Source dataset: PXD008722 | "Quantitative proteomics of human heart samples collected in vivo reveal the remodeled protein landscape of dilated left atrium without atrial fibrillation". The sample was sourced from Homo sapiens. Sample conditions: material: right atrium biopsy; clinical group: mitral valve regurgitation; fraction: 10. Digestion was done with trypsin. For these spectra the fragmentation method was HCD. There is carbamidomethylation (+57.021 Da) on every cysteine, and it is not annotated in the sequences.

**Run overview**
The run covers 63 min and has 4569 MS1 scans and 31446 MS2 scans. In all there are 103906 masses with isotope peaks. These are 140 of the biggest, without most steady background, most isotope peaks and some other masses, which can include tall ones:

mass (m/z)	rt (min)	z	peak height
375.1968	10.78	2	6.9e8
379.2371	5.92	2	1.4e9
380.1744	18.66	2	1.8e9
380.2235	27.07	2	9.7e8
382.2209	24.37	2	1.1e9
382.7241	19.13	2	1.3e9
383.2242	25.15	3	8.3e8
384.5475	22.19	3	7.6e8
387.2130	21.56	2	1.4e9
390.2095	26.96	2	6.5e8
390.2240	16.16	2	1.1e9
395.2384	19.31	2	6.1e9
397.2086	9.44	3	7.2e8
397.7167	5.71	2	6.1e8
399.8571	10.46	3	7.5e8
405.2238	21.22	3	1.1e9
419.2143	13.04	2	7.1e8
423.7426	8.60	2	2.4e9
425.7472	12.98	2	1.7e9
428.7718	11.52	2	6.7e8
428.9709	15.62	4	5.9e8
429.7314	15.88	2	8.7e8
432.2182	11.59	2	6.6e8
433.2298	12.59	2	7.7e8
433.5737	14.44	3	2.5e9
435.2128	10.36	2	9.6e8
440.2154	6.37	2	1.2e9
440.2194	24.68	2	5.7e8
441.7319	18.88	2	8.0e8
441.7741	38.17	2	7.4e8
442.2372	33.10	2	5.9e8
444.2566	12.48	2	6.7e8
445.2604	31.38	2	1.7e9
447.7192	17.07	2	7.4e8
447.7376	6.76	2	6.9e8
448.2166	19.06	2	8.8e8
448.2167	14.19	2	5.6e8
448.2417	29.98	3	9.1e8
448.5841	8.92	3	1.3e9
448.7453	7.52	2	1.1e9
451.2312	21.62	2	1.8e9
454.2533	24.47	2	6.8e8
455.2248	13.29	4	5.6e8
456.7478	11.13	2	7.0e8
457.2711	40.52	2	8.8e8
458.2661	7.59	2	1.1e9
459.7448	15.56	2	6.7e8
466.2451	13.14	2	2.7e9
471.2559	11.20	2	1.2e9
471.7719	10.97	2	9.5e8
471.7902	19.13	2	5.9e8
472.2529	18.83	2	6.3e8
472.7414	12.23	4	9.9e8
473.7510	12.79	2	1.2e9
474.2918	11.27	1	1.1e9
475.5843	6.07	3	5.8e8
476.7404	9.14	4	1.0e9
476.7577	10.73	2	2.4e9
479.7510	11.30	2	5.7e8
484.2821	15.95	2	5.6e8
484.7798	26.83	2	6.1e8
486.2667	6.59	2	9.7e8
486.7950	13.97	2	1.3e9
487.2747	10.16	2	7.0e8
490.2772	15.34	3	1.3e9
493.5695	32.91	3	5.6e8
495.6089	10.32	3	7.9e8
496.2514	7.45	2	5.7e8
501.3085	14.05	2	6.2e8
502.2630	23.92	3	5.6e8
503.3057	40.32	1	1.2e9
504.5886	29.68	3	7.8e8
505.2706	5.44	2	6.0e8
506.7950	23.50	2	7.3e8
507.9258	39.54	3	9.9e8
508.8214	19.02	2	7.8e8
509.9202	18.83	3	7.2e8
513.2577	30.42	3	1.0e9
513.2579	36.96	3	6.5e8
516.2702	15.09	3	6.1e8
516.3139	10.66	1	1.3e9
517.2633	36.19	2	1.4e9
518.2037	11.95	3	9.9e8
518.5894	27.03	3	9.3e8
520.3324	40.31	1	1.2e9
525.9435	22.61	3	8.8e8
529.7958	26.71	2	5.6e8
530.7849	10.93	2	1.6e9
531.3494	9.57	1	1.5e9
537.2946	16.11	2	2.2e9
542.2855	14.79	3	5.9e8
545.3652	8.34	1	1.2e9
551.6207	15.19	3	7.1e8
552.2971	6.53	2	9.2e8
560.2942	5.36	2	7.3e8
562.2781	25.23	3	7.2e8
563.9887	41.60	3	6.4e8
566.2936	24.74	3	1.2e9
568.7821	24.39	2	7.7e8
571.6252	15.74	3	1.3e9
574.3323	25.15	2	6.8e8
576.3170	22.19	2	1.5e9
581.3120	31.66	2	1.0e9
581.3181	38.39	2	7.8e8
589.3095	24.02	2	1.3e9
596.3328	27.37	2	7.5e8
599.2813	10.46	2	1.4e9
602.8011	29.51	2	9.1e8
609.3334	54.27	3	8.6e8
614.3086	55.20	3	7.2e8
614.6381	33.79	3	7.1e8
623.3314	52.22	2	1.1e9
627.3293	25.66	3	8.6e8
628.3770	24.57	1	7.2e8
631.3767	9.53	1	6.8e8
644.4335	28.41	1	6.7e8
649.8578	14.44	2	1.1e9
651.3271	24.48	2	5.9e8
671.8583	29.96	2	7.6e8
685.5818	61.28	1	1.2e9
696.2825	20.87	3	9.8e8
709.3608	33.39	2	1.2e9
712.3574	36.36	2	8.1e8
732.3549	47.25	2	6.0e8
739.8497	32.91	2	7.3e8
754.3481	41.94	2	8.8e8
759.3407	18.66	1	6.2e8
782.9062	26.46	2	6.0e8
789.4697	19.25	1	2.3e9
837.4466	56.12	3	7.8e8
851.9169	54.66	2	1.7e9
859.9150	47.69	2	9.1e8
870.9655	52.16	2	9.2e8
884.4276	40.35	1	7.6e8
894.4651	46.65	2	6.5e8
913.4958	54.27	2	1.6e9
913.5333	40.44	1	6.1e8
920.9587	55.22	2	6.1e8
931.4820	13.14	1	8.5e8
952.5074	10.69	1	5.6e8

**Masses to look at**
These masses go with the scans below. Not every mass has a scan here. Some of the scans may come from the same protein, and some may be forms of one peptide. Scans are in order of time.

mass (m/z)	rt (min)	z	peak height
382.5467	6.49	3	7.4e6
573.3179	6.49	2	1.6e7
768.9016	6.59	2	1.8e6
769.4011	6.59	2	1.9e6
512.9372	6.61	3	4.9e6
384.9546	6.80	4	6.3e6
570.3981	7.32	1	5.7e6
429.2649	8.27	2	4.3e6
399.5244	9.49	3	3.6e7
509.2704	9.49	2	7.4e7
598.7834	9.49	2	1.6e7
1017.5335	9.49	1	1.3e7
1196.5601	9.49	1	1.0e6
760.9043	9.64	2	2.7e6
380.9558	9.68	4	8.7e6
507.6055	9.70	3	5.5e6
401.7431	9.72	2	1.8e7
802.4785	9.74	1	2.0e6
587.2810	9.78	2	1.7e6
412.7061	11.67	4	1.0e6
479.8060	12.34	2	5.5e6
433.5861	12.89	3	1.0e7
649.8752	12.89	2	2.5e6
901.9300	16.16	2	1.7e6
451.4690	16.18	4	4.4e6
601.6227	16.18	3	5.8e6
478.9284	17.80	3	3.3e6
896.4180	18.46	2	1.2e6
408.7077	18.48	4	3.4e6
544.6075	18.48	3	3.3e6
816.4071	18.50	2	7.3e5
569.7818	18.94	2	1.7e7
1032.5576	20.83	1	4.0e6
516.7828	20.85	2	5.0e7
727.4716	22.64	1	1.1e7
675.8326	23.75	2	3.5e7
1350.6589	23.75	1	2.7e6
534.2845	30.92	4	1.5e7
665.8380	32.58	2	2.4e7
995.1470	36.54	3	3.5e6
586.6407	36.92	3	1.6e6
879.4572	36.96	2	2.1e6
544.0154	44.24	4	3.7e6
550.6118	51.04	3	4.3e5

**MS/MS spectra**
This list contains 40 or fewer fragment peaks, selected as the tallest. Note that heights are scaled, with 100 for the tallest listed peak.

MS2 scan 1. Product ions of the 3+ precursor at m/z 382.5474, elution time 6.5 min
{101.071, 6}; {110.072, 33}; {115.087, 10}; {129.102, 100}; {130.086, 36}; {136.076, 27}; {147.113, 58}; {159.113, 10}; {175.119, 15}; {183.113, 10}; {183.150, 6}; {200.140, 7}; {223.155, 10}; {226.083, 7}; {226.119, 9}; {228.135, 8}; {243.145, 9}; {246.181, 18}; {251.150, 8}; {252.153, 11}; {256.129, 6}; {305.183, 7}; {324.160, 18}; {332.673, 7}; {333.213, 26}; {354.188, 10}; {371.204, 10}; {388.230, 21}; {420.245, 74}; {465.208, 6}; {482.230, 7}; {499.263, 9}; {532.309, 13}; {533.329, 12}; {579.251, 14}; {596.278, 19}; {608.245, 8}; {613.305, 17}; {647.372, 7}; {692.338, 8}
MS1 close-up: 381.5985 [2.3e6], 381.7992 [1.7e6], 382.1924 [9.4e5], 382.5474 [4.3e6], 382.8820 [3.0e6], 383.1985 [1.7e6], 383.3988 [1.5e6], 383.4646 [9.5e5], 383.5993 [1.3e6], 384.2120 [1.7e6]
Hits:
#1 KNQQNISSVK, 0.99
Peak assignments:
| m/z | ion |
|---|---|
| 101.071 | Imm-Q |
| 129.102 | y1-18 |
| 130.086 | y1-17 |
| 147.113 | y1 |
| 200.140 | internal NI-28 |
| 226.119 | b2-17 |
| 228.135 | internal NI |
| 243.145 | b2 |
| 246.181 | y2 |
| 333.213 | y3 |
| 371.204 | b3 |
| 420.245 | y4 |
| 482.230 | b4-17 |
| 499.263 | b4 |
| 533.329 | y5 |
| 596.278 | b5-17 |
| 613.305 | b5 |
| 647.372 | y6 |

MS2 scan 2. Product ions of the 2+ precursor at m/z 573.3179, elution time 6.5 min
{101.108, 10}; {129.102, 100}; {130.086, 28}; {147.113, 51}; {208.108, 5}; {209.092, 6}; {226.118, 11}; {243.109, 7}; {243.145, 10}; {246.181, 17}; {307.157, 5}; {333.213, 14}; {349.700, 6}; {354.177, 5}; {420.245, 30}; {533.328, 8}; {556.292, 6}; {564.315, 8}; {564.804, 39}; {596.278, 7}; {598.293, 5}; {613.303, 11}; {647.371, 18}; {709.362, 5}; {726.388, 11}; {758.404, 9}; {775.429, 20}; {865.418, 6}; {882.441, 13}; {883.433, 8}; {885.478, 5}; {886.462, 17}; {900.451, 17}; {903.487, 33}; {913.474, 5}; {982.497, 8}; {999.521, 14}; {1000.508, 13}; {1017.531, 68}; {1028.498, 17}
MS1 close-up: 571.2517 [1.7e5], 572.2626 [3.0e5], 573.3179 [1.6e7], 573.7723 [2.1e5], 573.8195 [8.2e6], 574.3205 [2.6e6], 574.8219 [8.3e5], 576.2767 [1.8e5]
The same neutral mass as scan 1, in a different charge state and at about the same time. The peaks in common include that scan's b2, b5, y1, y2, y3, y4, y5 and y6.
Hits:
#1 KNQQNISSVK, 0.99
Peak assignments:
| m/z | ion |
|---|---|
| 101.108 | a1 |
| 129.102 | y1-18 |
| 130.086 | y1-17 |
| 147.113 | y1 |
| 226.118 | b2-17 |
| 243.109 | internal NQ |
| 243.145 | b2 |
| 246.181 | y2 |
| 307.157 | b5^2 |
| 333.213 | y3 |
| 354.177 | b3-17 |
| 420.245 | y4 |
| 533.328 | y5 |
| 564.315 | p-18^2 |
| 564.804 | p-17^2 |
| 596.278 | b5-17 |
| 613.303 | b5 |
| 647.371 | y6 |
| 709.362 | b6-17 |
| 726.388 | b6 |
| 758.404 | y7-17 |
| 775.429 | y7 |
| 882.441 | b8-18 |
| 883.433 | b8-17 |
| 885.478 | y8-18 |
| 886.462 | y8-17 |
| 900.451 | b8 |
| 903.487 | y8 |
| 982.497 | b9-17 |
| 999.521 | b9 |
| 1000.508 | y9-17 |
| 1017.531 | y9 |

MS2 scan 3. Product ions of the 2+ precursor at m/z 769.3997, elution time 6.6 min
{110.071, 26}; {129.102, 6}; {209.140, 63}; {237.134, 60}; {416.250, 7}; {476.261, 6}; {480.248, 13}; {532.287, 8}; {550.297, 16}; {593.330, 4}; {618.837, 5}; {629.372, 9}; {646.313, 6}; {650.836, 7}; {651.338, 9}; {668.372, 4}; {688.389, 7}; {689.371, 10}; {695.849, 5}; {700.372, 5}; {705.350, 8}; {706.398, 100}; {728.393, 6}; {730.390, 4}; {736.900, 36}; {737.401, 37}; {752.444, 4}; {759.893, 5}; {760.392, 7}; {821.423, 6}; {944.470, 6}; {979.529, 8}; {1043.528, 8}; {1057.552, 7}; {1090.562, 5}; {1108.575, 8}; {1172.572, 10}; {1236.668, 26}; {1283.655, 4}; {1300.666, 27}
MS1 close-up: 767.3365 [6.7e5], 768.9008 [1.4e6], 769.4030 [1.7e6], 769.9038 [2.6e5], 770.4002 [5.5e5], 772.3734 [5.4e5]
Hits:
#1 HVKEAQNHISM(+15.99)VK selected as M+1, 0.99
Peak assignments:
| m/z | ion |
|---|---|
| 110.071 | Imm-H |
| 129.102 | y1-18 |
| 209.140 | a2 |
| 237.134 | b2 |
| 416.250 | y4-64 |
| 476.261 | b4-18 |
| 480.248 | y4 |
| 593.330 | y5 |
| 618.837 | y11-64^2 |
| 646.313 | b11^2 |
| 650.836 | y11^2 |
| 651.338 | y11^2+i |
| 668.372 | y12-64^2 |
| 695.849 | b12^2 |
| 700.372 | y12^2 |
| 730.390 | y6 |
| 736.900 | p-64^2 |
| 737.401 | p-64^2+i |
| 759.893 | p-18^2 |
| 760.392 | p-17^2 |
| 944.470 | b8 |
| 979.529 | y9-64 |
| 1043.528 | y9 |
| 1057.552 | b9 |
| 1108.575 | y10-64 |
| 1172.572 | y10 |
| 1236.668 | y11-64 |
| 1300.666 | y11 |

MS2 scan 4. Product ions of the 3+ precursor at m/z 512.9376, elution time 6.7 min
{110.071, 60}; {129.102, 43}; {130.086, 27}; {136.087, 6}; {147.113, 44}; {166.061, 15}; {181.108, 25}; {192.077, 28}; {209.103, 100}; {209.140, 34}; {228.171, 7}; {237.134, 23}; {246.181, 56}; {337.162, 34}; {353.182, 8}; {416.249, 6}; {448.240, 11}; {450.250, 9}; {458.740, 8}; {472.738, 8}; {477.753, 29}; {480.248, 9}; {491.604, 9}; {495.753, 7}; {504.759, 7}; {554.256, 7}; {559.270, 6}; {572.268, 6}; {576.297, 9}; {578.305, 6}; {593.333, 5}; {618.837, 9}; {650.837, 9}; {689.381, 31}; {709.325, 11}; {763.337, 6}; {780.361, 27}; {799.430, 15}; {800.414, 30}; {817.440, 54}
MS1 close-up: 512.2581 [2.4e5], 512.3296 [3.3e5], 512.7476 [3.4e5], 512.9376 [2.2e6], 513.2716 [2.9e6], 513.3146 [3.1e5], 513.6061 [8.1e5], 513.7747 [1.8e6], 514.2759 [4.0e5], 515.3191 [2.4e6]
Hits:
#1 HVKEAQNHISM(+15.99)VK, 0.90
Peak assignments:
| m/z | ion |
|---|---|
| 110.071 | Imm-H |
| 129.102 | y1-18 |
| 130.086 | y1-17 |
| 147.113 | y1 |
| 209.140 | a2 |
| 228.171 | y2-18 |
| 237.134 | b2 |
| 246.181 | y2 |
| 416.249 | y4-64 |
| 472.738 | b8^2 |
| 480.248 | y4 |
| 491.604 | p-64^3 |
| 593.333 | y5 |
| 618.837 | y11-64^2 |
| 650.837 | y11^2 |

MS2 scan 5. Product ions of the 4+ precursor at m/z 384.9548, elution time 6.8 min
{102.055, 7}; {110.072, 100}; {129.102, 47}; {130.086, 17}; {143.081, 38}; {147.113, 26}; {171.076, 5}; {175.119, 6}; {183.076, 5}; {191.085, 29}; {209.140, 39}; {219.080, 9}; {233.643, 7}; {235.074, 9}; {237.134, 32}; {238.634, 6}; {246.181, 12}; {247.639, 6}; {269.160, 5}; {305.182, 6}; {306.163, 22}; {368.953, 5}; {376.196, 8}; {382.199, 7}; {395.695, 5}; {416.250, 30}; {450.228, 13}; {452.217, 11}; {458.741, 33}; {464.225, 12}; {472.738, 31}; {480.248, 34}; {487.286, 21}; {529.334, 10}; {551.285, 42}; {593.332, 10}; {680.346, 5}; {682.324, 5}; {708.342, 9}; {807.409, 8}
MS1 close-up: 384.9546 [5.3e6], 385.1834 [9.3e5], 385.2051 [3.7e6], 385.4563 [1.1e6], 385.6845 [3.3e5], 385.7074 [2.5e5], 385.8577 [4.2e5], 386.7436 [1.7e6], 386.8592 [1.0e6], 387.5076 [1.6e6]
The same neutral mass as scan 4, in a different charge state and at about the same time. Recurring here: that scan's b2, b8^2, y1, y2, y4 and y5.
Hits:
#1 HVKEAQNHISM(+15.99)VK, 0.99
Peak assignments:
| m/z | ion |
|---|---|
| 102.055 | Imm-E |
| 110.072 | Imm-H |
| 129.102 | y1-18 |
| 130.086 | y1-17 |
| 147.113 | y1 |
| 209.140 | a2 |
| 235.074 | internal SM(+15.99) |
| 237.134 | b2 |
| 238.634 | b4-18^2 |
| 246.181 | y2 |
| 247.639 | b4^2 |
| 368.953 | p-64^4 |
| 382.199 | b10^3 |
| 395.695 | b7-17^2 |
| 416.250 | y4-64 |
| 464.225 | b8-17^2 |
| 472.738 | b8^2 |
| 480.248 | y4 |
| 529.334 | y5-64 |
| 593.332 | y5 |
| 807.409 | b7 |

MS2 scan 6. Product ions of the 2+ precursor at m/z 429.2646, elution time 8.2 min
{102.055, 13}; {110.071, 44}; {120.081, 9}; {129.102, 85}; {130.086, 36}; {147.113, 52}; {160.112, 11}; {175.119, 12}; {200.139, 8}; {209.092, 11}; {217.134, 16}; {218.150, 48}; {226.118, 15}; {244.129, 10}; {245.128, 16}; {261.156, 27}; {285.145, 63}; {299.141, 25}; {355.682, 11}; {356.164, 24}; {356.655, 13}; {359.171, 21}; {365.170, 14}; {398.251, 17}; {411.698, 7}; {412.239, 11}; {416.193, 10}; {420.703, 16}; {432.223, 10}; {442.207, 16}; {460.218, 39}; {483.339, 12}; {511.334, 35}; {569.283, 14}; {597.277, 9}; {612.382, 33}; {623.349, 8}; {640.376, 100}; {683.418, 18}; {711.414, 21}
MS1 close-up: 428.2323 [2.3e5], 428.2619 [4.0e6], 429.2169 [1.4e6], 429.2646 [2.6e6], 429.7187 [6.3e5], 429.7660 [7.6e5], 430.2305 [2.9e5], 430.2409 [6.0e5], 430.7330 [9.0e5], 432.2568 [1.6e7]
Hits:
#1 RVAALEAK, 0.80
#2 QLRLEAK, 0.20
The fragments do not clearly separate these candidates.
Peak assignments, taking the likeliest candidate:
| m/z | ion |
|---|---|
| 102.055 | Imm-E |
| 129.102 | y1-18 |
| 130.086 | y1-17 |
| 147.113 | y1 |
| 200.139 | y2-18 |
| 218.150 | y2 |
| 398.251 | b4 |
| 483.339 | a5 |
| 511.334 | b5 |
| 612.382 | a6 |
| 623.349 | b6-17 |
| 640.376 | b6 |
| 683.418 | a7 |
| 711.414 | b7 |

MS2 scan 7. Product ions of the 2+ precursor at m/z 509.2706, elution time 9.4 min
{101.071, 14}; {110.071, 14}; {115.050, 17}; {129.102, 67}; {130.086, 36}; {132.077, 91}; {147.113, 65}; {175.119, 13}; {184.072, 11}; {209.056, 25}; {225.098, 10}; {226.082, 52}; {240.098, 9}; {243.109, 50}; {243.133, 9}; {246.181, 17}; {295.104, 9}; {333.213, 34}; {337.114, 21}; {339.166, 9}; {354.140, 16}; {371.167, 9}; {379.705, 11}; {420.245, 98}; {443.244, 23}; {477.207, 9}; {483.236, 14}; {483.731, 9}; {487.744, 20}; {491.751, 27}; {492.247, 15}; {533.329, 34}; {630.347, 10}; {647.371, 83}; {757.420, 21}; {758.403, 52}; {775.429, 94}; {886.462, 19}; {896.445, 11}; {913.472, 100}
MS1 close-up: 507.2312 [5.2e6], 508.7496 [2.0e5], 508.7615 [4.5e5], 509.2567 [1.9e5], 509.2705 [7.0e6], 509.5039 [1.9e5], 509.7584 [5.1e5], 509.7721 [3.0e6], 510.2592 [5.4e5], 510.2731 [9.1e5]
Against scan 1, this peptide measures about 128.09 Da lighter. Recurring here: that scan's y1, y2, y3, y4, y5 and y6. Moved by the same mass: scan 1's b3 to 243.109 (b2 here), b4 to 371.167 (b3 here).
Hits:
#1 NQQNISSVK, 0.99
Peak assignments:
| m/z | ion |
|---|---|
| 101.071 | Imm-Q |
| 129.102 | y1-18 |
| 130.086 | y1-17 |
| 147.113 | y1 |
| 225.098 | b2-18 |
| 226.082 | b2-17 |
| 243.109 | b2 |
| 246.181 | y2 |
| 333.213 | y3 |
| 354.140 | b3-17 |
| 371.167 | b3 |
| 379.705 | y7-17^2 |
| 420.245 | y4 |
| 443.244 | y8-18^2 |
| 533.329 | y5 |
| 630.347 | y6-17 |
| 647.371 | y6 |
| 757.420 | y7-18 |
| 758.403 | y7-17 |
| 775.429 | y7 |
| 886.462 | y8-17 |

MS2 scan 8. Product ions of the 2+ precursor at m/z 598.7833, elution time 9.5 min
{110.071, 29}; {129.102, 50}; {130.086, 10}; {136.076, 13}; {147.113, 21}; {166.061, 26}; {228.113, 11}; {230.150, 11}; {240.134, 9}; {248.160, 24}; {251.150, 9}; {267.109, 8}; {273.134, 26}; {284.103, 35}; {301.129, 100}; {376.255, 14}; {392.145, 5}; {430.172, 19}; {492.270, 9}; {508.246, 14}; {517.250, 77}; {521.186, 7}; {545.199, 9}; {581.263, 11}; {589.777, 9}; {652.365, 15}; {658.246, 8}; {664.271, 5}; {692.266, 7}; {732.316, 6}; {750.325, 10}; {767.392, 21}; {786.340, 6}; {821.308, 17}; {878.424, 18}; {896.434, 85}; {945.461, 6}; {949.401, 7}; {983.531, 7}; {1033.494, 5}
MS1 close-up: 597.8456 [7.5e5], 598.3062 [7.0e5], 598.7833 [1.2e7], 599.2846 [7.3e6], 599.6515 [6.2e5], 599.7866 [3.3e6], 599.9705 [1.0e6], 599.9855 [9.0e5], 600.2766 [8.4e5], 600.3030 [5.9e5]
Hits:
#1 YHEDFEKTK, 0.99
Peak assignments:
| m/z | ion |
|---|---|
| 110.071 | Imm-H |
| 129.102 | y1-18 |
| 130.086 | y1-17 |
| 136.076 | Imm-Y |
| 147.113 | y1 |
| 230.150 | y2-18 |
| 248.160 | y2 |
| 267.109 | internal HE |
| 273.134 | a2 |
| 301.129 | b2 |
| 376.255 | y3 |
| 392.145 | internal EDF |
| 430.172 | b3 |
| 508.246 | y8-18^2 |
| 517.250 | y8^2 |
| 521.186 | internal EDFE |
| 545.199 | b4 |
| 589.777 | p-18^2 |
| 652.365 | y5 |
| 664.271 | a5 |
| 692.266 | b5 |
| 767.392 | y6 |
| 821.308 | b6 |
| 878.424 | y7-18 |
| 896.434 | y7 |
| 949.401 | b7 |
| 1033.494 | y8 |

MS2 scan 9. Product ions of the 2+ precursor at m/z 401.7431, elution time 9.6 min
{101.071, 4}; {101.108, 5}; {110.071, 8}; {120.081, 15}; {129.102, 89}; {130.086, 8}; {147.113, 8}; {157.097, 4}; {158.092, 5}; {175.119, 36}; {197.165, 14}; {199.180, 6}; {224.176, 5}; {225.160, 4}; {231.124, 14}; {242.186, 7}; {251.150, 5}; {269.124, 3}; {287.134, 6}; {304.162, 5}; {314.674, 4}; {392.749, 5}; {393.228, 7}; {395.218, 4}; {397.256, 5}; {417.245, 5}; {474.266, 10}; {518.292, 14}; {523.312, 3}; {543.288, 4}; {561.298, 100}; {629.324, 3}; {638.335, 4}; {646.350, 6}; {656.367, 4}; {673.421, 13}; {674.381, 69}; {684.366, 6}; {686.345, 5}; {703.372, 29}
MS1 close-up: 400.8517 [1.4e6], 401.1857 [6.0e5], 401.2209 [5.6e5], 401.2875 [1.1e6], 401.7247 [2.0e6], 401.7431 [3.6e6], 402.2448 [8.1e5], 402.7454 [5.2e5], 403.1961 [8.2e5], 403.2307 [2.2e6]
Hits:
#1 KLSGLER, 0.98
Peak assignments:
| m/z | ion |
|---|---|
| 101.108 | a1 |
| 158.092 | y1-17 |
| 175.119 | y1 |
| 224.176 | b2-18 |
| 225.160 | b2-17 |
| 242.186 | b2 |
| 287.134 | y2-17 |
| 304.162 | y2 |
| 393.228 | p-17^2 |
| 417.245 | y3 |
| 474.266 | y4 |
| 543.288 | y5-18 |
| 561.298 | y5 |
| 656.367 | y6-18 |
| 674.381 | y6 |

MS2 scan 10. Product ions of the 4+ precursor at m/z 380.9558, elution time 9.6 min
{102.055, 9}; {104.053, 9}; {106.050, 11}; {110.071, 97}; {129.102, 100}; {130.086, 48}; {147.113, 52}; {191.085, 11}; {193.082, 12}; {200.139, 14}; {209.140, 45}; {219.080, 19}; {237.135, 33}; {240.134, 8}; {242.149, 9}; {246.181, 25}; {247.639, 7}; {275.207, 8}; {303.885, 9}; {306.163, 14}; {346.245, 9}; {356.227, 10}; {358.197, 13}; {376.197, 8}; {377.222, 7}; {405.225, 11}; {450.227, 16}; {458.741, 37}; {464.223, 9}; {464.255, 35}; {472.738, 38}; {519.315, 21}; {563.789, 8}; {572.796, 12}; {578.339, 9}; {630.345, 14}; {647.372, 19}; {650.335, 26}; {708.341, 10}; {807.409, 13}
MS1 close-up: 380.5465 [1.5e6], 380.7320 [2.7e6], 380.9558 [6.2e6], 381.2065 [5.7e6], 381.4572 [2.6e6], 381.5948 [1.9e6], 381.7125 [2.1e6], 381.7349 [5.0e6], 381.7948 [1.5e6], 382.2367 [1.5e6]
Against scan 5, this peptide measures about 16.00 Da lighter. Recurring here: scan 5's b2, b4^2, b7, b8^2, y1 and y2. Shifted by that mass: scan 5's y4 to 464.255.
Hits:
#1 HVKEAQNHISMVK, 0.99
Peak assignments:
| m/z | ion |
|---|---|
| 102.055 | Imm-E |
| 104.053 | Imm-M |
| 110.071 | Imm-H |
| 129.102 | y1-18 |
| 130.086 | y1-17 |
| 147.113 | y1 |
| 191.085 | internal SM-28 |
| 209.140 | a2 |
| 219.080 | internal SM |
| 237.135 | b2 |
| 246.181 | y2 |
| 247.639 | b4^2 |
| 377.222 | y3 |
| 464.223 | b8-17^2 |
| 464.255 | y4 |
| 472.738 | b8^2 |
| 563.789 | b10-18^2 |
| 572.796 | b10^2 |
| 807.409 | b7 |

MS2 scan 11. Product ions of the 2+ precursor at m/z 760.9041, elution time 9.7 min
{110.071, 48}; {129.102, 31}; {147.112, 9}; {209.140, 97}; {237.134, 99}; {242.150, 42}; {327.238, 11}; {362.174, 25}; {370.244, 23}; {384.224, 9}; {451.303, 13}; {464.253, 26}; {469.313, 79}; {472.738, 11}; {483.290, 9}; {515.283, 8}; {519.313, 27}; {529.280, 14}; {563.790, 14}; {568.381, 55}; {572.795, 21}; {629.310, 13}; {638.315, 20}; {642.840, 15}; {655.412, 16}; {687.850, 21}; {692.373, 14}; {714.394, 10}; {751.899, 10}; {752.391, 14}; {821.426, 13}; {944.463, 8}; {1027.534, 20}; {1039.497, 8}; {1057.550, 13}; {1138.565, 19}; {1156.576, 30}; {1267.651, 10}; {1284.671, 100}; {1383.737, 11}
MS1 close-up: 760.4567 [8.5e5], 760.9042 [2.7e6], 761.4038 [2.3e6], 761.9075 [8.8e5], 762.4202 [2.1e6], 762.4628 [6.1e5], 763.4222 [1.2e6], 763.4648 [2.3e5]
The same neutral mass as scan 10, at another charge and at about the same time. Recurring here: that scan's b2, b8^2, b10^2, y1 and y4.
Hits:
#1 HVKEAQNHISMVK, 0.99
Peak assignments:
| m/z | ion |
|---|---|
| 110.071 | Imm-H |
| 129.102 | y1-18 |
| 147.112 | y1 |
| 209.140 | a2 |
| 237.134 | b2 |
| 464.253 | y4 |
| 472.738 | b8^2 |
| 529.280 | b9^2 |
| 563.790 | b10-18^2 |
| 572.795 | b10^2 |
| 629.310 | b11-18^2 |
| 638.315 | b11^2 |
| 642.840 | y11^2 |
| 687.850 | b12^2 |
| 692.373 | y12^2 |
| 714.394 | y6 |
| 751.899 | p-18^2 |
| 752.391 | p-17^2 |
| 944.463 | b8 |
| 1027.534 | y9 |
| 1057.550 | b9 |
| 1138.565 | y10-18 |
| 1156.576 | y10 |
| 1267.651 | y11-17 |
| 1284.671 | y11 |
| 1383.737 | y12 |

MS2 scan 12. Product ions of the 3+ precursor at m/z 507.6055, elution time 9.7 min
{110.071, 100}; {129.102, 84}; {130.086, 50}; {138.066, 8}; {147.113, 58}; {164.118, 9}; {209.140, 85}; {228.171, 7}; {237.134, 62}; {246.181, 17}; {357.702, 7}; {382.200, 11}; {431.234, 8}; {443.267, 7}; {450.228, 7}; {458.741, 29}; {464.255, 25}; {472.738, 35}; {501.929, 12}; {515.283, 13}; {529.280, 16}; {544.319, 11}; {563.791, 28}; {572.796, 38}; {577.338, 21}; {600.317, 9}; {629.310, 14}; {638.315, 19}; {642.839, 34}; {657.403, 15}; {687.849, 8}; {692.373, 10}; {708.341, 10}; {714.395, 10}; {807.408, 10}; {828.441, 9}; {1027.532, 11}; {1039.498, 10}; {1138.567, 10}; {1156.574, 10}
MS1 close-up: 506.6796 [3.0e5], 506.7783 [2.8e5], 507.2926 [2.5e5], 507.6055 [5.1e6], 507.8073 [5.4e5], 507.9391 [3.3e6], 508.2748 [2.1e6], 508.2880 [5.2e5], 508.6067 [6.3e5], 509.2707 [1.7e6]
The same neutral mass as scan 10, at another charge and at about the same time. Shared peaks include scan 10's b2, b7, b8^2, b10^2, y1, y2 and y4.
Hits:
#1 HVKEAQNHISMVK, 0.99
Peak assignments:
| m/z | ion |
|---|---|
| 110.071 | Imm-H |
| 129.102 | y1-18 |
| 130.086 | y1-17 |
| 147.113 | y1 |
| 209.140 | a2 |
| 228.171 | y2-18 |
| 237.134 | b2 |
| 246.181 | y2 |
| 357.702 | y6^2 |
| 431.234 | internal ISMV |
| 464.255 | y4 |
| 472.738 | b8^2 |
| 501.929 | p-17^3 |
| 529.280 | b9^2 |
| 563.791 | b10-18^2 |
| 572.796 | b10^2 |
| 577.338 | y5 |
| 629.310 | b11-18^2 |
| 638.315 | b11^2 |
| 642.839 | y11^2 |
| 687.849 | b12^2 |
| 692.373 | y12^2 |
| 714.395 | y6 |
| 807.408 | b7 |
| 828.441 | y7 |
| 1027.532 | y9 |
| 1138.567 | y10-18 |
| 1156.574 | y10 |

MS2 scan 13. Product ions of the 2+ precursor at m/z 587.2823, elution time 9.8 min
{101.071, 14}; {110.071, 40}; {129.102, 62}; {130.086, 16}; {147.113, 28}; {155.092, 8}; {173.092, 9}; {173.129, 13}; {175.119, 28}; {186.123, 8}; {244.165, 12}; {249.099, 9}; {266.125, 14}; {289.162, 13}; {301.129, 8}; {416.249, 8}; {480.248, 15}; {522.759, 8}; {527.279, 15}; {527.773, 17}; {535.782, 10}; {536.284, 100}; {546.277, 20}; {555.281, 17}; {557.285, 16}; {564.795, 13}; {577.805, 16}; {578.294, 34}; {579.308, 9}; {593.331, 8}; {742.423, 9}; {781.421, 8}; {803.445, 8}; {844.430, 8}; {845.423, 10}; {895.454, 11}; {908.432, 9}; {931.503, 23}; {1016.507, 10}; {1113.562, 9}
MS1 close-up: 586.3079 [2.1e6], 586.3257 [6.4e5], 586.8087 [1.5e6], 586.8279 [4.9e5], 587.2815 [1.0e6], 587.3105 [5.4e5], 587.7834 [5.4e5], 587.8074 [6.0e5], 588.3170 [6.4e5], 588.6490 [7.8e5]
Compared with scan 5, this peptide measures about 363.24 Da lighter. The peaks in common include that scan's y1, y4 and y5.
Hits:
#1 EAQN(+0.98)HISM(+15.99)VK, 0.55
#2 EAQ(+0.98)NHISM(+15.99)VK, 0.40
The peaks do not settle the modification site.
Peak assignments, taking the likeliest candidate:
| m/z | ion |
|---|---|
| 101.071 | Imm-Q |
| 110.071 | Imm-H |
| 129.102 | y1-18 |
| 130.086 | y1-17 |
| 147.113 | y1 |
| 173.092 | a2 |
| 416.249 | y4-64 |
| 480.248 | y4 |
| 522.759 | y9^2 |
| 555.281 | p-64^2 |
| 593.331 | y5 |
| 781.421 | y7-64 |
| 845.423 | y7 |

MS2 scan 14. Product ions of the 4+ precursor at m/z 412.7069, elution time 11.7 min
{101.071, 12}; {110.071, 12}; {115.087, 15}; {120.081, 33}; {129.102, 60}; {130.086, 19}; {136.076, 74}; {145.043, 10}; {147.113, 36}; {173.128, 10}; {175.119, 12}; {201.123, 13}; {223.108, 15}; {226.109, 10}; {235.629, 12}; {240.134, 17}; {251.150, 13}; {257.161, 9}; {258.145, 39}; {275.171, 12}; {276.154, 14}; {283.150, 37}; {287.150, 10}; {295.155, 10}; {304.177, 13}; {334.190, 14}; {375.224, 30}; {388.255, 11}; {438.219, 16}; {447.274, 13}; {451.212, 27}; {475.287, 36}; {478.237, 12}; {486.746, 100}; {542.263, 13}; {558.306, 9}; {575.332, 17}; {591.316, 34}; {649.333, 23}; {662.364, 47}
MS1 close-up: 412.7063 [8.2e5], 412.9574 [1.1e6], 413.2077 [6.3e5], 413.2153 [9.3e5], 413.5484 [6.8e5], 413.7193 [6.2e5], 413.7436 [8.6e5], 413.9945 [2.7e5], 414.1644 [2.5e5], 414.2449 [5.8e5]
Hits:
#1 FRM(+15.99)PQPSSGRESPR, 0.90
Peak assignments:
| m/z | ion |
|---|---|
| 101.071 | Imm-Q |
| 120.081 | Imm-F |
| 175.119 | y1 |
| 226.109 | b3^2 |
| 287.150 | b2-17 |
| 304.177 | b2 |
| 438.219 | y8^2 |
| 451.212 | b3 |
| 478.237 | y9-17^2 |
| 486.746 | y9^2 |
| 542.263 | y10-17^2 |

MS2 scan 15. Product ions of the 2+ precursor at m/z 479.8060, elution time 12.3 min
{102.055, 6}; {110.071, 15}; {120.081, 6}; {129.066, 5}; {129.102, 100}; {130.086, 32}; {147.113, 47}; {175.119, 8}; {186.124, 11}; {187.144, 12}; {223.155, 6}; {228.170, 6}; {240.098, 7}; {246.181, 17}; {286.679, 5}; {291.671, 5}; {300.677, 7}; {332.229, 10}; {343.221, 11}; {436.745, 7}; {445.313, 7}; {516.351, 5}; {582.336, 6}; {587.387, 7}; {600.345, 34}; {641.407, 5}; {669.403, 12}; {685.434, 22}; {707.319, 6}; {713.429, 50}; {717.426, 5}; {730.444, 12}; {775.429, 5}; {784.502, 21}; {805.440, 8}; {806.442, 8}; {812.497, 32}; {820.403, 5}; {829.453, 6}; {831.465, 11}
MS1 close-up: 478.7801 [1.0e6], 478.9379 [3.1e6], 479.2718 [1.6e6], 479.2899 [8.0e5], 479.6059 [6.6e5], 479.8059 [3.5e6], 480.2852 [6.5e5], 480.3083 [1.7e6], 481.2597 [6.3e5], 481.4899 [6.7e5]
Hits:
#1 TIRQTIVK, 0.90
Peak assignments:
| m/z | ion |
|---|---|
| 129.102 | y1-18 |
| 130.086 | y1-17 |
| 147.113 | y1 |
| 187.144 | a2 |
| 228.170 | y2-18 |
| 246.181 | y2 |
| 291.671 | b5-18^2 |
| 300.677 | b5^2 |
| 582.336 | b5-18 |
| 600.345 | b5 |
| 685.434 | a6 |
| 713.429 | b6 |
| 784.502 | a7 |
| 812.497 | b7 |

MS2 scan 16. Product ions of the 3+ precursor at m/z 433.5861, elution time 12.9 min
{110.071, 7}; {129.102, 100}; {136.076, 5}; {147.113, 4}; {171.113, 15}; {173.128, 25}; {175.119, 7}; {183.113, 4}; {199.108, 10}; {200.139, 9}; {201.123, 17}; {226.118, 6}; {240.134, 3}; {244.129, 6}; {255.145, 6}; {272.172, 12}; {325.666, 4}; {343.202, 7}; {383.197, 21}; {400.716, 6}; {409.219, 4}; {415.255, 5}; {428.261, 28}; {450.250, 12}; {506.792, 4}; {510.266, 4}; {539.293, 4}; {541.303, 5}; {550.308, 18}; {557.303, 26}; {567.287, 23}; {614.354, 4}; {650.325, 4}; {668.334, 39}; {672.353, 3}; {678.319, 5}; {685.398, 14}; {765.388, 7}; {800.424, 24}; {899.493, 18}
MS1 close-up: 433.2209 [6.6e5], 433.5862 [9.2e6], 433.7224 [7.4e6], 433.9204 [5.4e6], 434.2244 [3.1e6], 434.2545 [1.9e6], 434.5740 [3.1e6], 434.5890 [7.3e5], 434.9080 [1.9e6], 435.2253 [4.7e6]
Hits:
#1 AKSIVDKEGVPR, 0.99
Peak assignments:
| m/z | ion |
|---|---|
| 175.119 | y1 |
| 183.113 | b2-17 |
| 200.139 | b2 |
| 255.145 | y2-17 |
| 272.172 | y2 |
| 343.202 | y6^2 |
| 400.716 | y7^2 |
| 428.261 | y4 |
| 450.250 | y8^2 |
| 506.792 | y9^2 |
| 539.293 | y5-18 |
| 541.303 | y10-18^2 |
| 550.308 | y10^2 |
| 557.303 | y5 |
| 614.354 | b6 |
| 685.398 | y6 |
| 800.424 | y7 |
| 899.493 | y8 |
Probably mixed in: TPTGTFSR/2 at m/z 433.72, with b2 199.108, y3 409.219, y4 510.266, y5 567.287, y6 668.334, y7 765.388

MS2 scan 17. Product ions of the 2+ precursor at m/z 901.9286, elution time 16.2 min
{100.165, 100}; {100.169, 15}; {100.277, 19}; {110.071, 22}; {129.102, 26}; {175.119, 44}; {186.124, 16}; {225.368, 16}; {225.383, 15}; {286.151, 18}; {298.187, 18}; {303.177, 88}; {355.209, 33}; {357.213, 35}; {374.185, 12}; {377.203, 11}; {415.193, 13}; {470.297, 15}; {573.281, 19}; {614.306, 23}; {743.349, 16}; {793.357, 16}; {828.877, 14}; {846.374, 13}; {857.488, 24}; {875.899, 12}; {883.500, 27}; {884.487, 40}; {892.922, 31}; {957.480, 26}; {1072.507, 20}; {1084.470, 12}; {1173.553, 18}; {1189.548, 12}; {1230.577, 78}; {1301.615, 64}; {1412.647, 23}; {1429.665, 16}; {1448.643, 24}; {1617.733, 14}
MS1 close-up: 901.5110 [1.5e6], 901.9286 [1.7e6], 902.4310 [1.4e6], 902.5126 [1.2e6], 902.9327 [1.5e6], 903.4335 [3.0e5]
Hits:
#1 GKGMQAGTDTLEMQHAK, 0.99
Peak assignments:
| m/z | ion |
|---|---|
| 110.071 | Imm-H |
| 129.102 | y1-18 |
| 186.124 | b2 |
| 355.209 | y3 |
| 374.185 | b4 |
| 573.281 | b6 |
| 614.306 | y5 |
| 743.349 | y6 |
| 793.357 | b15^2 |
| 828.877 | b16^2 |
| 846.374 | b9 |
| 892.922 | p-18^2 |
| 957.480 | y8 |
| 1072.507 | y9 |
| 1173.553 | y10 |
| 1189.548 | b12 |
| 1230.577 | y11 |
| 1301.615 | y12 |
| 1412.647 | y13-17 |
| 1429.665 | y13 |
| 1448.643 | b14 |
| 1617.733 | y15 |

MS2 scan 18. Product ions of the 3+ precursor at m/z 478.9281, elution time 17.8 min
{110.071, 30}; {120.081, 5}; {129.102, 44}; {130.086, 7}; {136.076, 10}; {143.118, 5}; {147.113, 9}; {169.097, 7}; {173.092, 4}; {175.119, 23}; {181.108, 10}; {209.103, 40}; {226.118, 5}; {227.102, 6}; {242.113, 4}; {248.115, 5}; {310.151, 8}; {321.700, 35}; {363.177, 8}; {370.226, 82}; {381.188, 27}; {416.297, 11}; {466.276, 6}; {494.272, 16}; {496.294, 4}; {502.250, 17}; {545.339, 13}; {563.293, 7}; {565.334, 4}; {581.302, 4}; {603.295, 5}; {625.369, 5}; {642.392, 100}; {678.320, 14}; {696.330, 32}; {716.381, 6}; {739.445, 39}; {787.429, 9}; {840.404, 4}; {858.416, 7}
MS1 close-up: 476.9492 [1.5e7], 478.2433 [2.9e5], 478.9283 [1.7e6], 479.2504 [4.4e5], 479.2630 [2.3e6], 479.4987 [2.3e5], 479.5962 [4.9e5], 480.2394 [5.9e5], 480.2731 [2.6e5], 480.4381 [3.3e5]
Hits:
#1 HATAISDPPELKR, 0.99
Peak assignments:
| m/z | ion |
|---|---|
| 110.071 | Imm-H |
| 173.092 | internal AT |
| 175.119 | y1 |
| 181.108 | a2 |
| 209.103 | b2 |
| 227.102 | internal PE |
| 310.151 | b3 |
| 321.700 | y5^2 |
| 363.177 | b4-18 |
| 370.226 | y6^2 |
| 381.188 | b4 |
| 416.297 | y3 |
| 466.276 | a5 |
| 494.272 | b5 |
| 545.339 | y4 |
| 563.293 | b6-18 |
| 565.334 | internal PPELK |
| 581.302 | b6 |
| 625.369 | y5-17 |
| 642.392 | y5 |
| 678.320 | b7-18 |
| 696.330 | b7 |
| 739.445 | y6 |

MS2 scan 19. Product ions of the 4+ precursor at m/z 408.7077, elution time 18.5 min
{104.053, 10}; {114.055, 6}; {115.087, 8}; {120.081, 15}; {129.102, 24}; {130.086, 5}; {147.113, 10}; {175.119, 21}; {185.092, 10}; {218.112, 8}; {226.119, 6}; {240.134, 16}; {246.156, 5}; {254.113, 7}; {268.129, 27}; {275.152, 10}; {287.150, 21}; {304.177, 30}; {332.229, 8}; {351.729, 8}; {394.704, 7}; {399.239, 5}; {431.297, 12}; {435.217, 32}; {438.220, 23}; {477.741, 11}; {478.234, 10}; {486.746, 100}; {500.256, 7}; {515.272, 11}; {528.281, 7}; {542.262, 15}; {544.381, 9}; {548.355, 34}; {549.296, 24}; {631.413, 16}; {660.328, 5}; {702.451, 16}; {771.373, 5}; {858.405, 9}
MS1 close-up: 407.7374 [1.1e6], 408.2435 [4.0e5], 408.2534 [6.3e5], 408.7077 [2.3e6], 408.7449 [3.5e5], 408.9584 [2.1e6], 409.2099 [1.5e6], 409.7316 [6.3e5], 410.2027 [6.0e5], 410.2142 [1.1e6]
Against scan 14, the neutral mass is about 16.00 Da lighter. Shared peaks include that scan's b2, y1, y8^2 and y9^2. Shifted by that mass, divided by the ion's charge: scan 14's b3 to 435.217, b3^2 to 218.112.
Hits:
#1 FRMPQPSSGRESPR, 0.90
Peak assignments:
| m/z | ion |
|---|---|
| 104.053 | Imm-M |
| 120.081 | Imm-F |
| 175.119 | y1 |
| 185.092 | internal PS |
| 218.112 | b3^2 |
| 226.119 | internal PQ |
| 287.150 | b2-17 |
| 304.177 | b2 |
| 394.704 | y7^2 |
| 435.217 | b3 |
| 438.220 | y8^2 |
| 477.741 | y9-18^2 |
| 478.234 | y9-17^2 |
| 486.746 | y9^2 |
| 542.262 | y10-17^2 |
| 660.328 | b5 |
| 771.373 | y7-17 |
| 858.405 | y8-17 |

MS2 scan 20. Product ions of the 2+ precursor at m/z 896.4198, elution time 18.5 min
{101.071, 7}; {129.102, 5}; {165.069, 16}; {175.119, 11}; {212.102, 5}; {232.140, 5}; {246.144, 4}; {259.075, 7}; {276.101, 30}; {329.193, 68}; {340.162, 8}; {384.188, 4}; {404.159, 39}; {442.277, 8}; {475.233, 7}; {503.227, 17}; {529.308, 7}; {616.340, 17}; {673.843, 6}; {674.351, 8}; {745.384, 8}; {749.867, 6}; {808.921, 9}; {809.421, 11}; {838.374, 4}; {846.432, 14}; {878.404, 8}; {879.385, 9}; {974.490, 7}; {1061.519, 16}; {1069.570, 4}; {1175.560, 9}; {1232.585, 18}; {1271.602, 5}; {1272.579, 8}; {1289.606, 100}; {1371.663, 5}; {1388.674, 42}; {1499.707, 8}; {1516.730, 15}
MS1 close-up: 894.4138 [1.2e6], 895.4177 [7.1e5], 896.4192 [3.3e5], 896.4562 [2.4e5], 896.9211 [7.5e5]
Hits:
#1 M(+15.99)QQVGGNSQTESSLPGR, 0.99
Peak assignments:
| m/z | ion |
|---|---|
| 101.071 | Imm-Q |
| 175.119 | y1 |
| 212.102 | b2-64 |
| 232.140 | y2 |
| 259.075 | b2-17 |
| 276.101 | b2 |
| 329.193 | y3 |
| 340.162 | b3-64 |
| 404.159 | b3 |
| 442.277 | y4 |
| 475.233 | a4 |
| 503.227 | b4 |
| 529.308 | y5 |
| 616.340 | y6 |
| 745.384 | y7 |
| 749.867 | y15-18^2 |
| 846.432 | y8 |
| 974.490 | y9 |
| 1061.519 | y10 |
| 1175.560 | y11 |
| 1232.585 | y12 |
| 1271.602 | y13-18 |
| 1272.579 | y13-17 |
| 1289.606 | y13 |
| 1388.674 | y14 |
| 1499.707 | y15-17 |
| 1516.730 | y15 |

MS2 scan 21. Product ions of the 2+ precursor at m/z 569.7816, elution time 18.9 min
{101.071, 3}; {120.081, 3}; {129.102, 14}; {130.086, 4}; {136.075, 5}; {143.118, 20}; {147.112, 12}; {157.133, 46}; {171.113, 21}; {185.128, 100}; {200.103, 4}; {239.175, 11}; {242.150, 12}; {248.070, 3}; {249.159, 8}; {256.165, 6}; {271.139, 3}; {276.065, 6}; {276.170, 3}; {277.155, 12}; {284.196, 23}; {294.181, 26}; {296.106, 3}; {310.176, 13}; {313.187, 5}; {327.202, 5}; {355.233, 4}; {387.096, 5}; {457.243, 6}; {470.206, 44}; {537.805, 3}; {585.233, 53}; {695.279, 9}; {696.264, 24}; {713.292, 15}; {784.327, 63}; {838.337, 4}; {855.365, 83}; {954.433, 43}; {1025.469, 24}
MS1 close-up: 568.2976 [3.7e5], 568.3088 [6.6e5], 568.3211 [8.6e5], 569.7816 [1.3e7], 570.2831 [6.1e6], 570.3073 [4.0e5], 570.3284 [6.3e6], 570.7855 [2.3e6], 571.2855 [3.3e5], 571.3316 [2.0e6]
Hits: unassigned

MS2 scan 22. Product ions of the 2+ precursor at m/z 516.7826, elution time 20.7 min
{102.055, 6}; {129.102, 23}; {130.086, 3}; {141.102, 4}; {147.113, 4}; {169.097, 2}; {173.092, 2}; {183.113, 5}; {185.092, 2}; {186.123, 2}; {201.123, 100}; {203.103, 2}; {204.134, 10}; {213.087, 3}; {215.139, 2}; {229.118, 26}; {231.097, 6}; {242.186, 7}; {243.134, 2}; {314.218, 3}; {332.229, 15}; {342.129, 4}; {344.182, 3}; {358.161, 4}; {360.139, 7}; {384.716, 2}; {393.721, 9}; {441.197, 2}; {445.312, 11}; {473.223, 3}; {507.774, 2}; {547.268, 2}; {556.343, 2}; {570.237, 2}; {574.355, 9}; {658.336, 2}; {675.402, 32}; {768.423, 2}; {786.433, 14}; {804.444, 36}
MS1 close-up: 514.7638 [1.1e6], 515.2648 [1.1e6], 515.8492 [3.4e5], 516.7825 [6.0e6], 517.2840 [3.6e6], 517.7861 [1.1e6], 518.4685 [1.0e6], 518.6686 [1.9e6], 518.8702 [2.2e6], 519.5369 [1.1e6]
Hits:
#1 DLETEIKGK, 0.99
Peak assignments:
| m/z | ion |
|---|---|
| 102.055 | Imm-E |
| 129.102 | y1-18 |
| 130.086 | y1-17 |
| 147.113 | y1 |
| 186.123 | y2-18 |
| 201.123 | a2 |
| 203.103 | internal ET-28 |
| 204.134 | y2 |
| 213.087 | internal ET-18 |
| 215.139 | internal LE-28 |
| 229.118 | b2 |
| 231.097 | internal ET |
| 242.186 | internal IK |
| 243.134 | internal LE |
| 314.218 | y3-18 |
| 332.229 | y3 |
| 342.129 | internal ETE-18 |
| 344.182 | internal LET |
| 358.161 | b3 |
| 360.139 | internal ETE |
| 393.721 | y7-18^2 |
| 441.197 | b4-18 |
| 445.312 | y4 |
| 473.223 | internal LETE |
| 507.774 | p-18^2 |
| 556.343 | y5-18 |
| 570.237 | b5-18 |
| 574.355 | y5 |
| 675.402 | y6 |
| 786.433 | y7-18 |
| 804.444 | y7 |

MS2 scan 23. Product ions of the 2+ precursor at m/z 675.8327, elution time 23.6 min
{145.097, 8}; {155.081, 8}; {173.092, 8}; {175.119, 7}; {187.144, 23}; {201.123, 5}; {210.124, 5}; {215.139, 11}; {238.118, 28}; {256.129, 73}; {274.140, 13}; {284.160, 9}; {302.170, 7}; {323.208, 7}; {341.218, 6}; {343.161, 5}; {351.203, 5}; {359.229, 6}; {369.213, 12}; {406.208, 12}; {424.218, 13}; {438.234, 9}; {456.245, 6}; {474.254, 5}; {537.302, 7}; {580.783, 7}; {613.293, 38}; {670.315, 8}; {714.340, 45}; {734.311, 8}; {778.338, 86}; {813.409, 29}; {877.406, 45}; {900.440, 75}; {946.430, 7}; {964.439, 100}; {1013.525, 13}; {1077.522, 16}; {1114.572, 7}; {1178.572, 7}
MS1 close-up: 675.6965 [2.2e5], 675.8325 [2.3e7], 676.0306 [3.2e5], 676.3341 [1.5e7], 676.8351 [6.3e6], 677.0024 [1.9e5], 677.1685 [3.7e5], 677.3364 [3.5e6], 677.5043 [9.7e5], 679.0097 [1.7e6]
Hits:
#1 ATTLSVTPEM(+15.99)ER, 0.99
Peak assignments:
| m/z | ion |
|---|---|
| 145.097 | a2 |
| 155.081 | b2-18 |
| 173.092 | b2 |
| 175.119 | y1 |
| 187.144 | internal TL-28 |
| 201.123 | internal LS |
| 215.139 | internal TL |
| 256.129 | b3-18 |
| 274.140 | b3 |
| 284.160 | internal TLS-18 |
| 302.170 | internal TLS |
| 369.213 | b4-18 |
| 456.245 | b5-18 |
| 474.254 | b5 |
| 580.783 | y10-18^2 |
| 613.293 | y5-64 |
| 714.340 | y6-64 |
| 778.338 | y6 |
| 813.409 | y7-64 |
| 877.406 | y7 |
| 900.440 | y8-64 |
| 946.430 | y8-18 |
| 964.439 | y8 |
| 1013.525 | y9-64 |
| 1077.522 | y9 |
| 1114.572 | y10-64 |
| 1178.572 | y10 |

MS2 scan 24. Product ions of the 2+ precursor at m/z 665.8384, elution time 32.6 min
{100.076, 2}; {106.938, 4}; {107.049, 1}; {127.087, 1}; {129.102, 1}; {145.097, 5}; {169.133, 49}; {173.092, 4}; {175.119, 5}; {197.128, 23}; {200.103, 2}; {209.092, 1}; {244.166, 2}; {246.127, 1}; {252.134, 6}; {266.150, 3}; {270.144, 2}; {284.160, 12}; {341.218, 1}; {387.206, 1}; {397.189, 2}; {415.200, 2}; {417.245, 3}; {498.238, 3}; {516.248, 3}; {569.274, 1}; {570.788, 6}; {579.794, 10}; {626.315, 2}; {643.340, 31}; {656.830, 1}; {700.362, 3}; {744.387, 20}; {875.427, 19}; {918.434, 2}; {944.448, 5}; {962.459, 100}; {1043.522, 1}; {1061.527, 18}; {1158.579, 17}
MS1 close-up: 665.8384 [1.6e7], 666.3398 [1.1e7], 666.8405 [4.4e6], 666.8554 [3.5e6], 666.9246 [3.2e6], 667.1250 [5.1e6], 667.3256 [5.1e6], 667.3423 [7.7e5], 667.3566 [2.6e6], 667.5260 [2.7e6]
Hits:
#1 ATPVSMTPEIER, 0.99
Peak assignments:
| m/z | ion |
|---|---|
| 145.097 | a2 |
| 169.133 | internal PV-28 |
| 173.092 | b2 |
| 175.119 | y1 |
| 197.128 | internal PV |
| 252.134 | b3-18 |
| 266.150 | internal PVS-18 |
| 270.144 | b3 |
| 284.160 | internal PVS |
| 415.200 | internal PVSM |
| 417.245 | y3 |
| 516.248 | internal PVSMT |
| 569.274 | b6-18 |
| 570.788 | y10-18^2 |
| 579.794 | y10^2 |
| 626.315 | y5-17 |
| 643.340 | y5 |
| 656.830 | p-18^2 |
| 744.387 | y6 |
| 875.427 | y7 |
| 944.448 | y8-18 |
| 962.459 | y8 |
| 1043.522 | y9-18 |
| 1061.527 | y9 |
| 1158.579 | y10 |

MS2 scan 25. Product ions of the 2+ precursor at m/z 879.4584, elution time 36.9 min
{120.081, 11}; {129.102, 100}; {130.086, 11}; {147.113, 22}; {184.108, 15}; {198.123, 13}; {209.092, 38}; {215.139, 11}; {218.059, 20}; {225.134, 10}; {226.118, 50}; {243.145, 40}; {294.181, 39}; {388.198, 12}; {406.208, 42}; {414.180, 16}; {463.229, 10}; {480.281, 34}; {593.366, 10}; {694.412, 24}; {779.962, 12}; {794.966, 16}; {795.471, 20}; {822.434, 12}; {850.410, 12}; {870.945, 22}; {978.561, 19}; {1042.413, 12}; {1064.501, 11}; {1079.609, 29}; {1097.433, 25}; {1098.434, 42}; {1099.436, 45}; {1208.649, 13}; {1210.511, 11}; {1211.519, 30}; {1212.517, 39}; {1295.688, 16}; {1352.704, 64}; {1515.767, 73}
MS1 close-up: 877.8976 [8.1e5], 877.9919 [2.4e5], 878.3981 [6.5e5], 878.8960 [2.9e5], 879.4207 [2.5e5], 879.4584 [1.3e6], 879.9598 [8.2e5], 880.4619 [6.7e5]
Hits:
#1 NKYGSETGQVTISVFK, 0.99
Peak assignments:
| m/z | ion |
|---|---|
| 120.081 | Imm-F |
| 129.102 | y1-18 |
| 130.086 | y1-17 |
| 147.113 | y1 |
| 215.139 | internal TI |
| 225.134 | b2-18 |
| 226.118 | b2-17 |
| 243.145 | b2 |
| 294.181 | y2 |
| 388.198 | b3-18 |
| 406.208 | b3 |
| 463.229 | b4 |
| 480.281 | y4 |
| 593.366 | y5 |
| 694.412 | y6 |
| 822.434 | y15^2 |
| 870.945 | p-17^2 |
| 978.561 | y9 |
| 1064.501 | b10 |
| 1079.609 | y10 |
| 1208.649 | y11 |
| 1295.688 | y12 |
| 1352.704 | y13 |
| 1515.767 | y14 |

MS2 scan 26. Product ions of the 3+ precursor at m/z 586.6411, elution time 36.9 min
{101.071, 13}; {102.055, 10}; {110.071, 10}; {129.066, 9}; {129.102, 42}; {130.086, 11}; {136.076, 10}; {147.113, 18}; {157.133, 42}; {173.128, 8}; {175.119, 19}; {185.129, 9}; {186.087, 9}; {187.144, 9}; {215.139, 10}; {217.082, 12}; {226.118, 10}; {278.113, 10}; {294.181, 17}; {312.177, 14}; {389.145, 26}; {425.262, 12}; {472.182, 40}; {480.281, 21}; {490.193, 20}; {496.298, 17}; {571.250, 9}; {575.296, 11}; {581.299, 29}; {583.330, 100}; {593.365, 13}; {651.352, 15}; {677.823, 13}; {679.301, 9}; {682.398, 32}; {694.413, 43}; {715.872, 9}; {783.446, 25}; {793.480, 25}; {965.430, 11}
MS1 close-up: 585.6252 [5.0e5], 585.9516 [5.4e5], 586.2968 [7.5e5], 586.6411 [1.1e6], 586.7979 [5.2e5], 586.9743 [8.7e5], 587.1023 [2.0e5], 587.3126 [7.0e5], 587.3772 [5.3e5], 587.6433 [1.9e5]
The same neutral mass as scan 25, at another charge and at about the same time. Recurring here: that scan's y1, y2, y4, y5 and y6.
Hits:
#1 NKYGSETGQVTISVFK, 0.90
Peak assignments:
| m/z | ion |
|---|---|
| 101.071 | Imm-Q |
| 102.055 | Imm-E |
| 129.102 | y1-18 |
| 130.086 | y1-17 |
| 136.076 | Imm-Y |
| 147.113 | y1 |
| 226.118 | b2-17 |
| 294.181 | y2 |
| 480.281 | y4 |
| 593.365 | y5 |
| 679.301 | b6 |
| 694.413 | y6 |
| 793.480 | y7 |
| 965.430 | b9 |

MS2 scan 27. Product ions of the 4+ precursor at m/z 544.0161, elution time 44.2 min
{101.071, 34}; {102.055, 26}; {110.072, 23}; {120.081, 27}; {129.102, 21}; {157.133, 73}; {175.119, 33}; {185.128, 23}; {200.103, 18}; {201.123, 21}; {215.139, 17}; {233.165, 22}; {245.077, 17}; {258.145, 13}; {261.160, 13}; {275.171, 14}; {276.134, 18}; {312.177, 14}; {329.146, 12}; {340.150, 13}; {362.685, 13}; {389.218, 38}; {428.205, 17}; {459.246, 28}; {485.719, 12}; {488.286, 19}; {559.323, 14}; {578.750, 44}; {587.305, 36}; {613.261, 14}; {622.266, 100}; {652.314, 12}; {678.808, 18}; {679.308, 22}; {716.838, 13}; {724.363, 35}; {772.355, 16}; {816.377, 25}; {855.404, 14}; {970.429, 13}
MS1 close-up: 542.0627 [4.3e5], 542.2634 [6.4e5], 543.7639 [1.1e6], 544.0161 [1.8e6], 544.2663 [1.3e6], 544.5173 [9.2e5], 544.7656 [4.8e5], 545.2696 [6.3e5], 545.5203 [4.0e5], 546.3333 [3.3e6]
Hits:
#1 IFQVAQELSGEDMHQFHR selected as M+1, 0.90
Peak assignments:
| m/z | ion |
|---|---|
| 101.071 | Imm-Q |
| 102.055 | Imm-E |
| 110.072 | Imm-H |
| 120.081 | Imm-F |
| 175.119 | y1 |
| 200.103 | internal AQ |
| 201.123 | internal LS |
| 233.165 | a2 |
| 245.077 | internal ED |
| 258.145 | internal LSG |
| 261.160 | b2 |
| 276.134 | internal FQ |
| 312.177 | y2 |
| 329.146 | internal AQE |
| 362.685 | y5^2 |
| 389.218 | b3 |
| 428.205 | y6^2 |
| 459.246 | y3 |
| 485.719 | y7^2 |
| 488.286 | b4 |
| 559.323 | b5 |
| 578.750 | y9^2 |
| 587.305 | y4 |
| 613.261 | y10-18^2 |
| 622.266 | y10^2 |
| 678.808 | y11^2 |
| 679.308 | y11^2+i |
| 724.363 | y5 |
| 855.404 | y6 |
| 970.429 | y7 |

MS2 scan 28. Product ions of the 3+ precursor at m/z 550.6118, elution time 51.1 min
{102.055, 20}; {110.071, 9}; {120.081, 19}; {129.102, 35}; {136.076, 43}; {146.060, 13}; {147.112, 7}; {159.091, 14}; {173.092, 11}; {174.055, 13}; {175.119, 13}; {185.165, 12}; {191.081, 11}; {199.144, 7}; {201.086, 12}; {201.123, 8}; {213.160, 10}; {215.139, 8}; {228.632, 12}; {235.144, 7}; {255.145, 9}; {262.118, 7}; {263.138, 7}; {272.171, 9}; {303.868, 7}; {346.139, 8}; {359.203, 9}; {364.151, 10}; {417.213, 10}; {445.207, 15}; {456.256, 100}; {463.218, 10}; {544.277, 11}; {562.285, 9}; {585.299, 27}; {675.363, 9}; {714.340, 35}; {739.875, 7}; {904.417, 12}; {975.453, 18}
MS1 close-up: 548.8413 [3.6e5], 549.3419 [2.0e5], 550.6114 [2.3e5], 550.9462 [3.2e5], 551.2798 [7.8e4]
Hits:
#1 EAYVVLAW(+3.99)EEPSPR, 0.90
Peak assignments:
| m/z | ion |
|---|---|
| 102.055 | a1 |
| 136.076 | Imm-Y |
| 159.091 | Imm-W |
| 173.092 | a2 |
| 175.119 | y1 |
| 185.165 | internal VL-28 |
| 199.144 | internal VV |
| 201.086 | b2 |
| 213.160 | internal VL |
| 228.632 | y4^2 |
| 235.144 | internal YV-28 |
| 255.145 | y2-17 |
| 262.118 | internal AW(+3.99) |
| 263.138 | internal YV |
| 272.171 | y2 |
| 346.139 | b3-18 |
| 359.203 | y3 |
| 364.151 | b3 |
| 445.207 | b4-18 |
| 456.256 | y4 |
| 463.218 | b4 |
| 544.277 | b5-18 |
| 562.285 | b5 |
| 585.299 | y5 |
| 714.340 | y6 |
| 904.417 | y7 |
| 975.453 | y8 |

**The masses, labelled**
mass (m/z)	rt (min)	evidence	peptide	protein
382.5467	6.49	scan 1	KNQQNISSVK	NEBL
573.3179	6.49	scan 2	KNQQNISSVK	NEBL
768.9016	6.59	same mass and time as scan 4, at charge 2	HVKEAQNHISM(+15.99)VK	NEBL
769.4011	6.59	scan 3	HVKEAQNHISM(+15.99)VK selected as M+1	NEBL
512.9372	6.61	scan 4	HVKEAQNHISM(+15.99)VK	NEBL
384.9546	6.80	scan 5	HVKEAQNHISM(+15.99)VK	NEBL
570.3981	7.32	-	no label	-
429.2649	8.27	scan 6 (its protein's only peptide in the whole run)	RVAALEAK (uncertain)	ZFYVE19, if the peptide is right (rests on one peptide)
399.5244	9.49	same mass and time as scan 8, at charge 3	YHEDFEKTK	NEBL
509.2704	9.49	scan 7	NQQNISSVK	NEBL
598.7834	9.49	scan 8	YHEDFEKTK	NEBL
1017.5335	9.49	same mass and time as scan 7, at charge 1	NQQNISSVK	NEBL
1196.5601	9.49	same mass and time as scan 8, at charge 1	YHEDFEKTK	NEBL
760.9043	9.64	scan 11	HVKEAQNHISMVK	NEBL
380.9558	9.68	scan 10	HVKEAQNHISMVK	NEBL
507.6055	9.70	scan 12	HVKEAQNHISMVK	NEBL
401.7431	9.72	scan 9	KLSGLER	SPTB (or a close relative)
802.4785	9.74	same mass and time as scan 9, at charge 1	KLSGLER	SPTB (or a close relative)
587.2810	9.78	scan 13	EAQN(+0.98)HISM(+15.99)VK (site uncertain)	NEBL
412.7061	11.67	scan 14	FRM(+15.99)PQPSSGRESPR	NDUFV3 (or a close relative)
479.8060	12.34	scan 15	TIRQTIVK	STX4
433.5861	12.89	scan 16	AKSIVDKEGVPR	EIF3CL (or a close relative)
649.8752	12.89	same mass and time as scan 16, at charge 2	AKSIVDKEGVPR	EIF3CL (or a close relative)
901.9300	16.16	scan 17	GKGMQAGTDTLEMQHAK	NEBL
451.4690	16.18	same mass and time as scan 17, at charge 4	GKGMQAGTDTLEMQHAK	NEBL
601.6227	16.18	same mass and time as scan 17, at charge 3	GKGMQAGTDTLEMQHAK	NEBL
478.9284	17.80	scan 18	HATAISDPPELKR	NEBL
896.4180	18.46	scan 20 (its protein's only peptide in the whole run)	M(+15.99)QQVGGNSQTESSLPGR	MAPK8IP3 (rests on one peptide)
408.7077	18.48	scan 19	FRMPQPSSGRESPR	NDUFV3 (or a close relative)
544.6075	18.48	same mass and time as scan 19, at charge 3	FRMPQPSSGRESPR	NDUFV3 (or a close relative)
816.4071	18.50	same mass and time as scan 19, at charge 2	FRMPQPSSGRESPR	NDUFV3 (or a close relative)
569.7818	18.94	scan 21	no label	-
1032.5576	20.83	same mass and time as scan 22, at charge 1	DLETEIKGK	NEBL
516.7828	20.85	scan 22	DLETEIKGK	NEBL
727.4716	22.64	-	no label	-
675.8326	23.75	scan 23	ATTLSVTPEM(+15.99)ER	NEBL
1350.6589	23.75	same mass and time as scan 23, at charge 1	ATTLSVTPEM(+15.99)ER	NEBL
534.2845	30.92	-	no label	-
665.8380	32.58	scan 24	ATPVSMTPEIER	NEBL
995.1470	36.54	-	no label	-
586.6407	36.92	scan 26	NKYGSETGQVTISVFK	MYOM3
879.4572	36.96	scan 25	NKYGSETGQVTISVFK	MYOM3
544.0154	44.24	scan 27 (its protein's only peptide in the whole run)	IFQVAQELSGEDMHQFHR selected as M+1	TSNAX (rests on one peptide)
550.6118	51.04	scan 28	EAYVVLAW(+3.99)EEPSPR	MYOM3

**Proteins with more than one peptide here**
- Scans 1, 2, 3, 4, 5, 7, 8, 10, 11, 12, 13, 17, 18, 22, 23 and 24: 10 peptides of Nebulette (NEBL, O76041). These scans cover residues 459-475, 489-497, 616-625, 632-644, 664-675, 726-737 and 772-793 of its 1014 residues.
- Scans 25, 26 and 28: 2 peptides of Myomesin-3 (MYOM3, Q5VTT5). These scans cover residues 514-527 and 1411-1426 of its 1437 residues.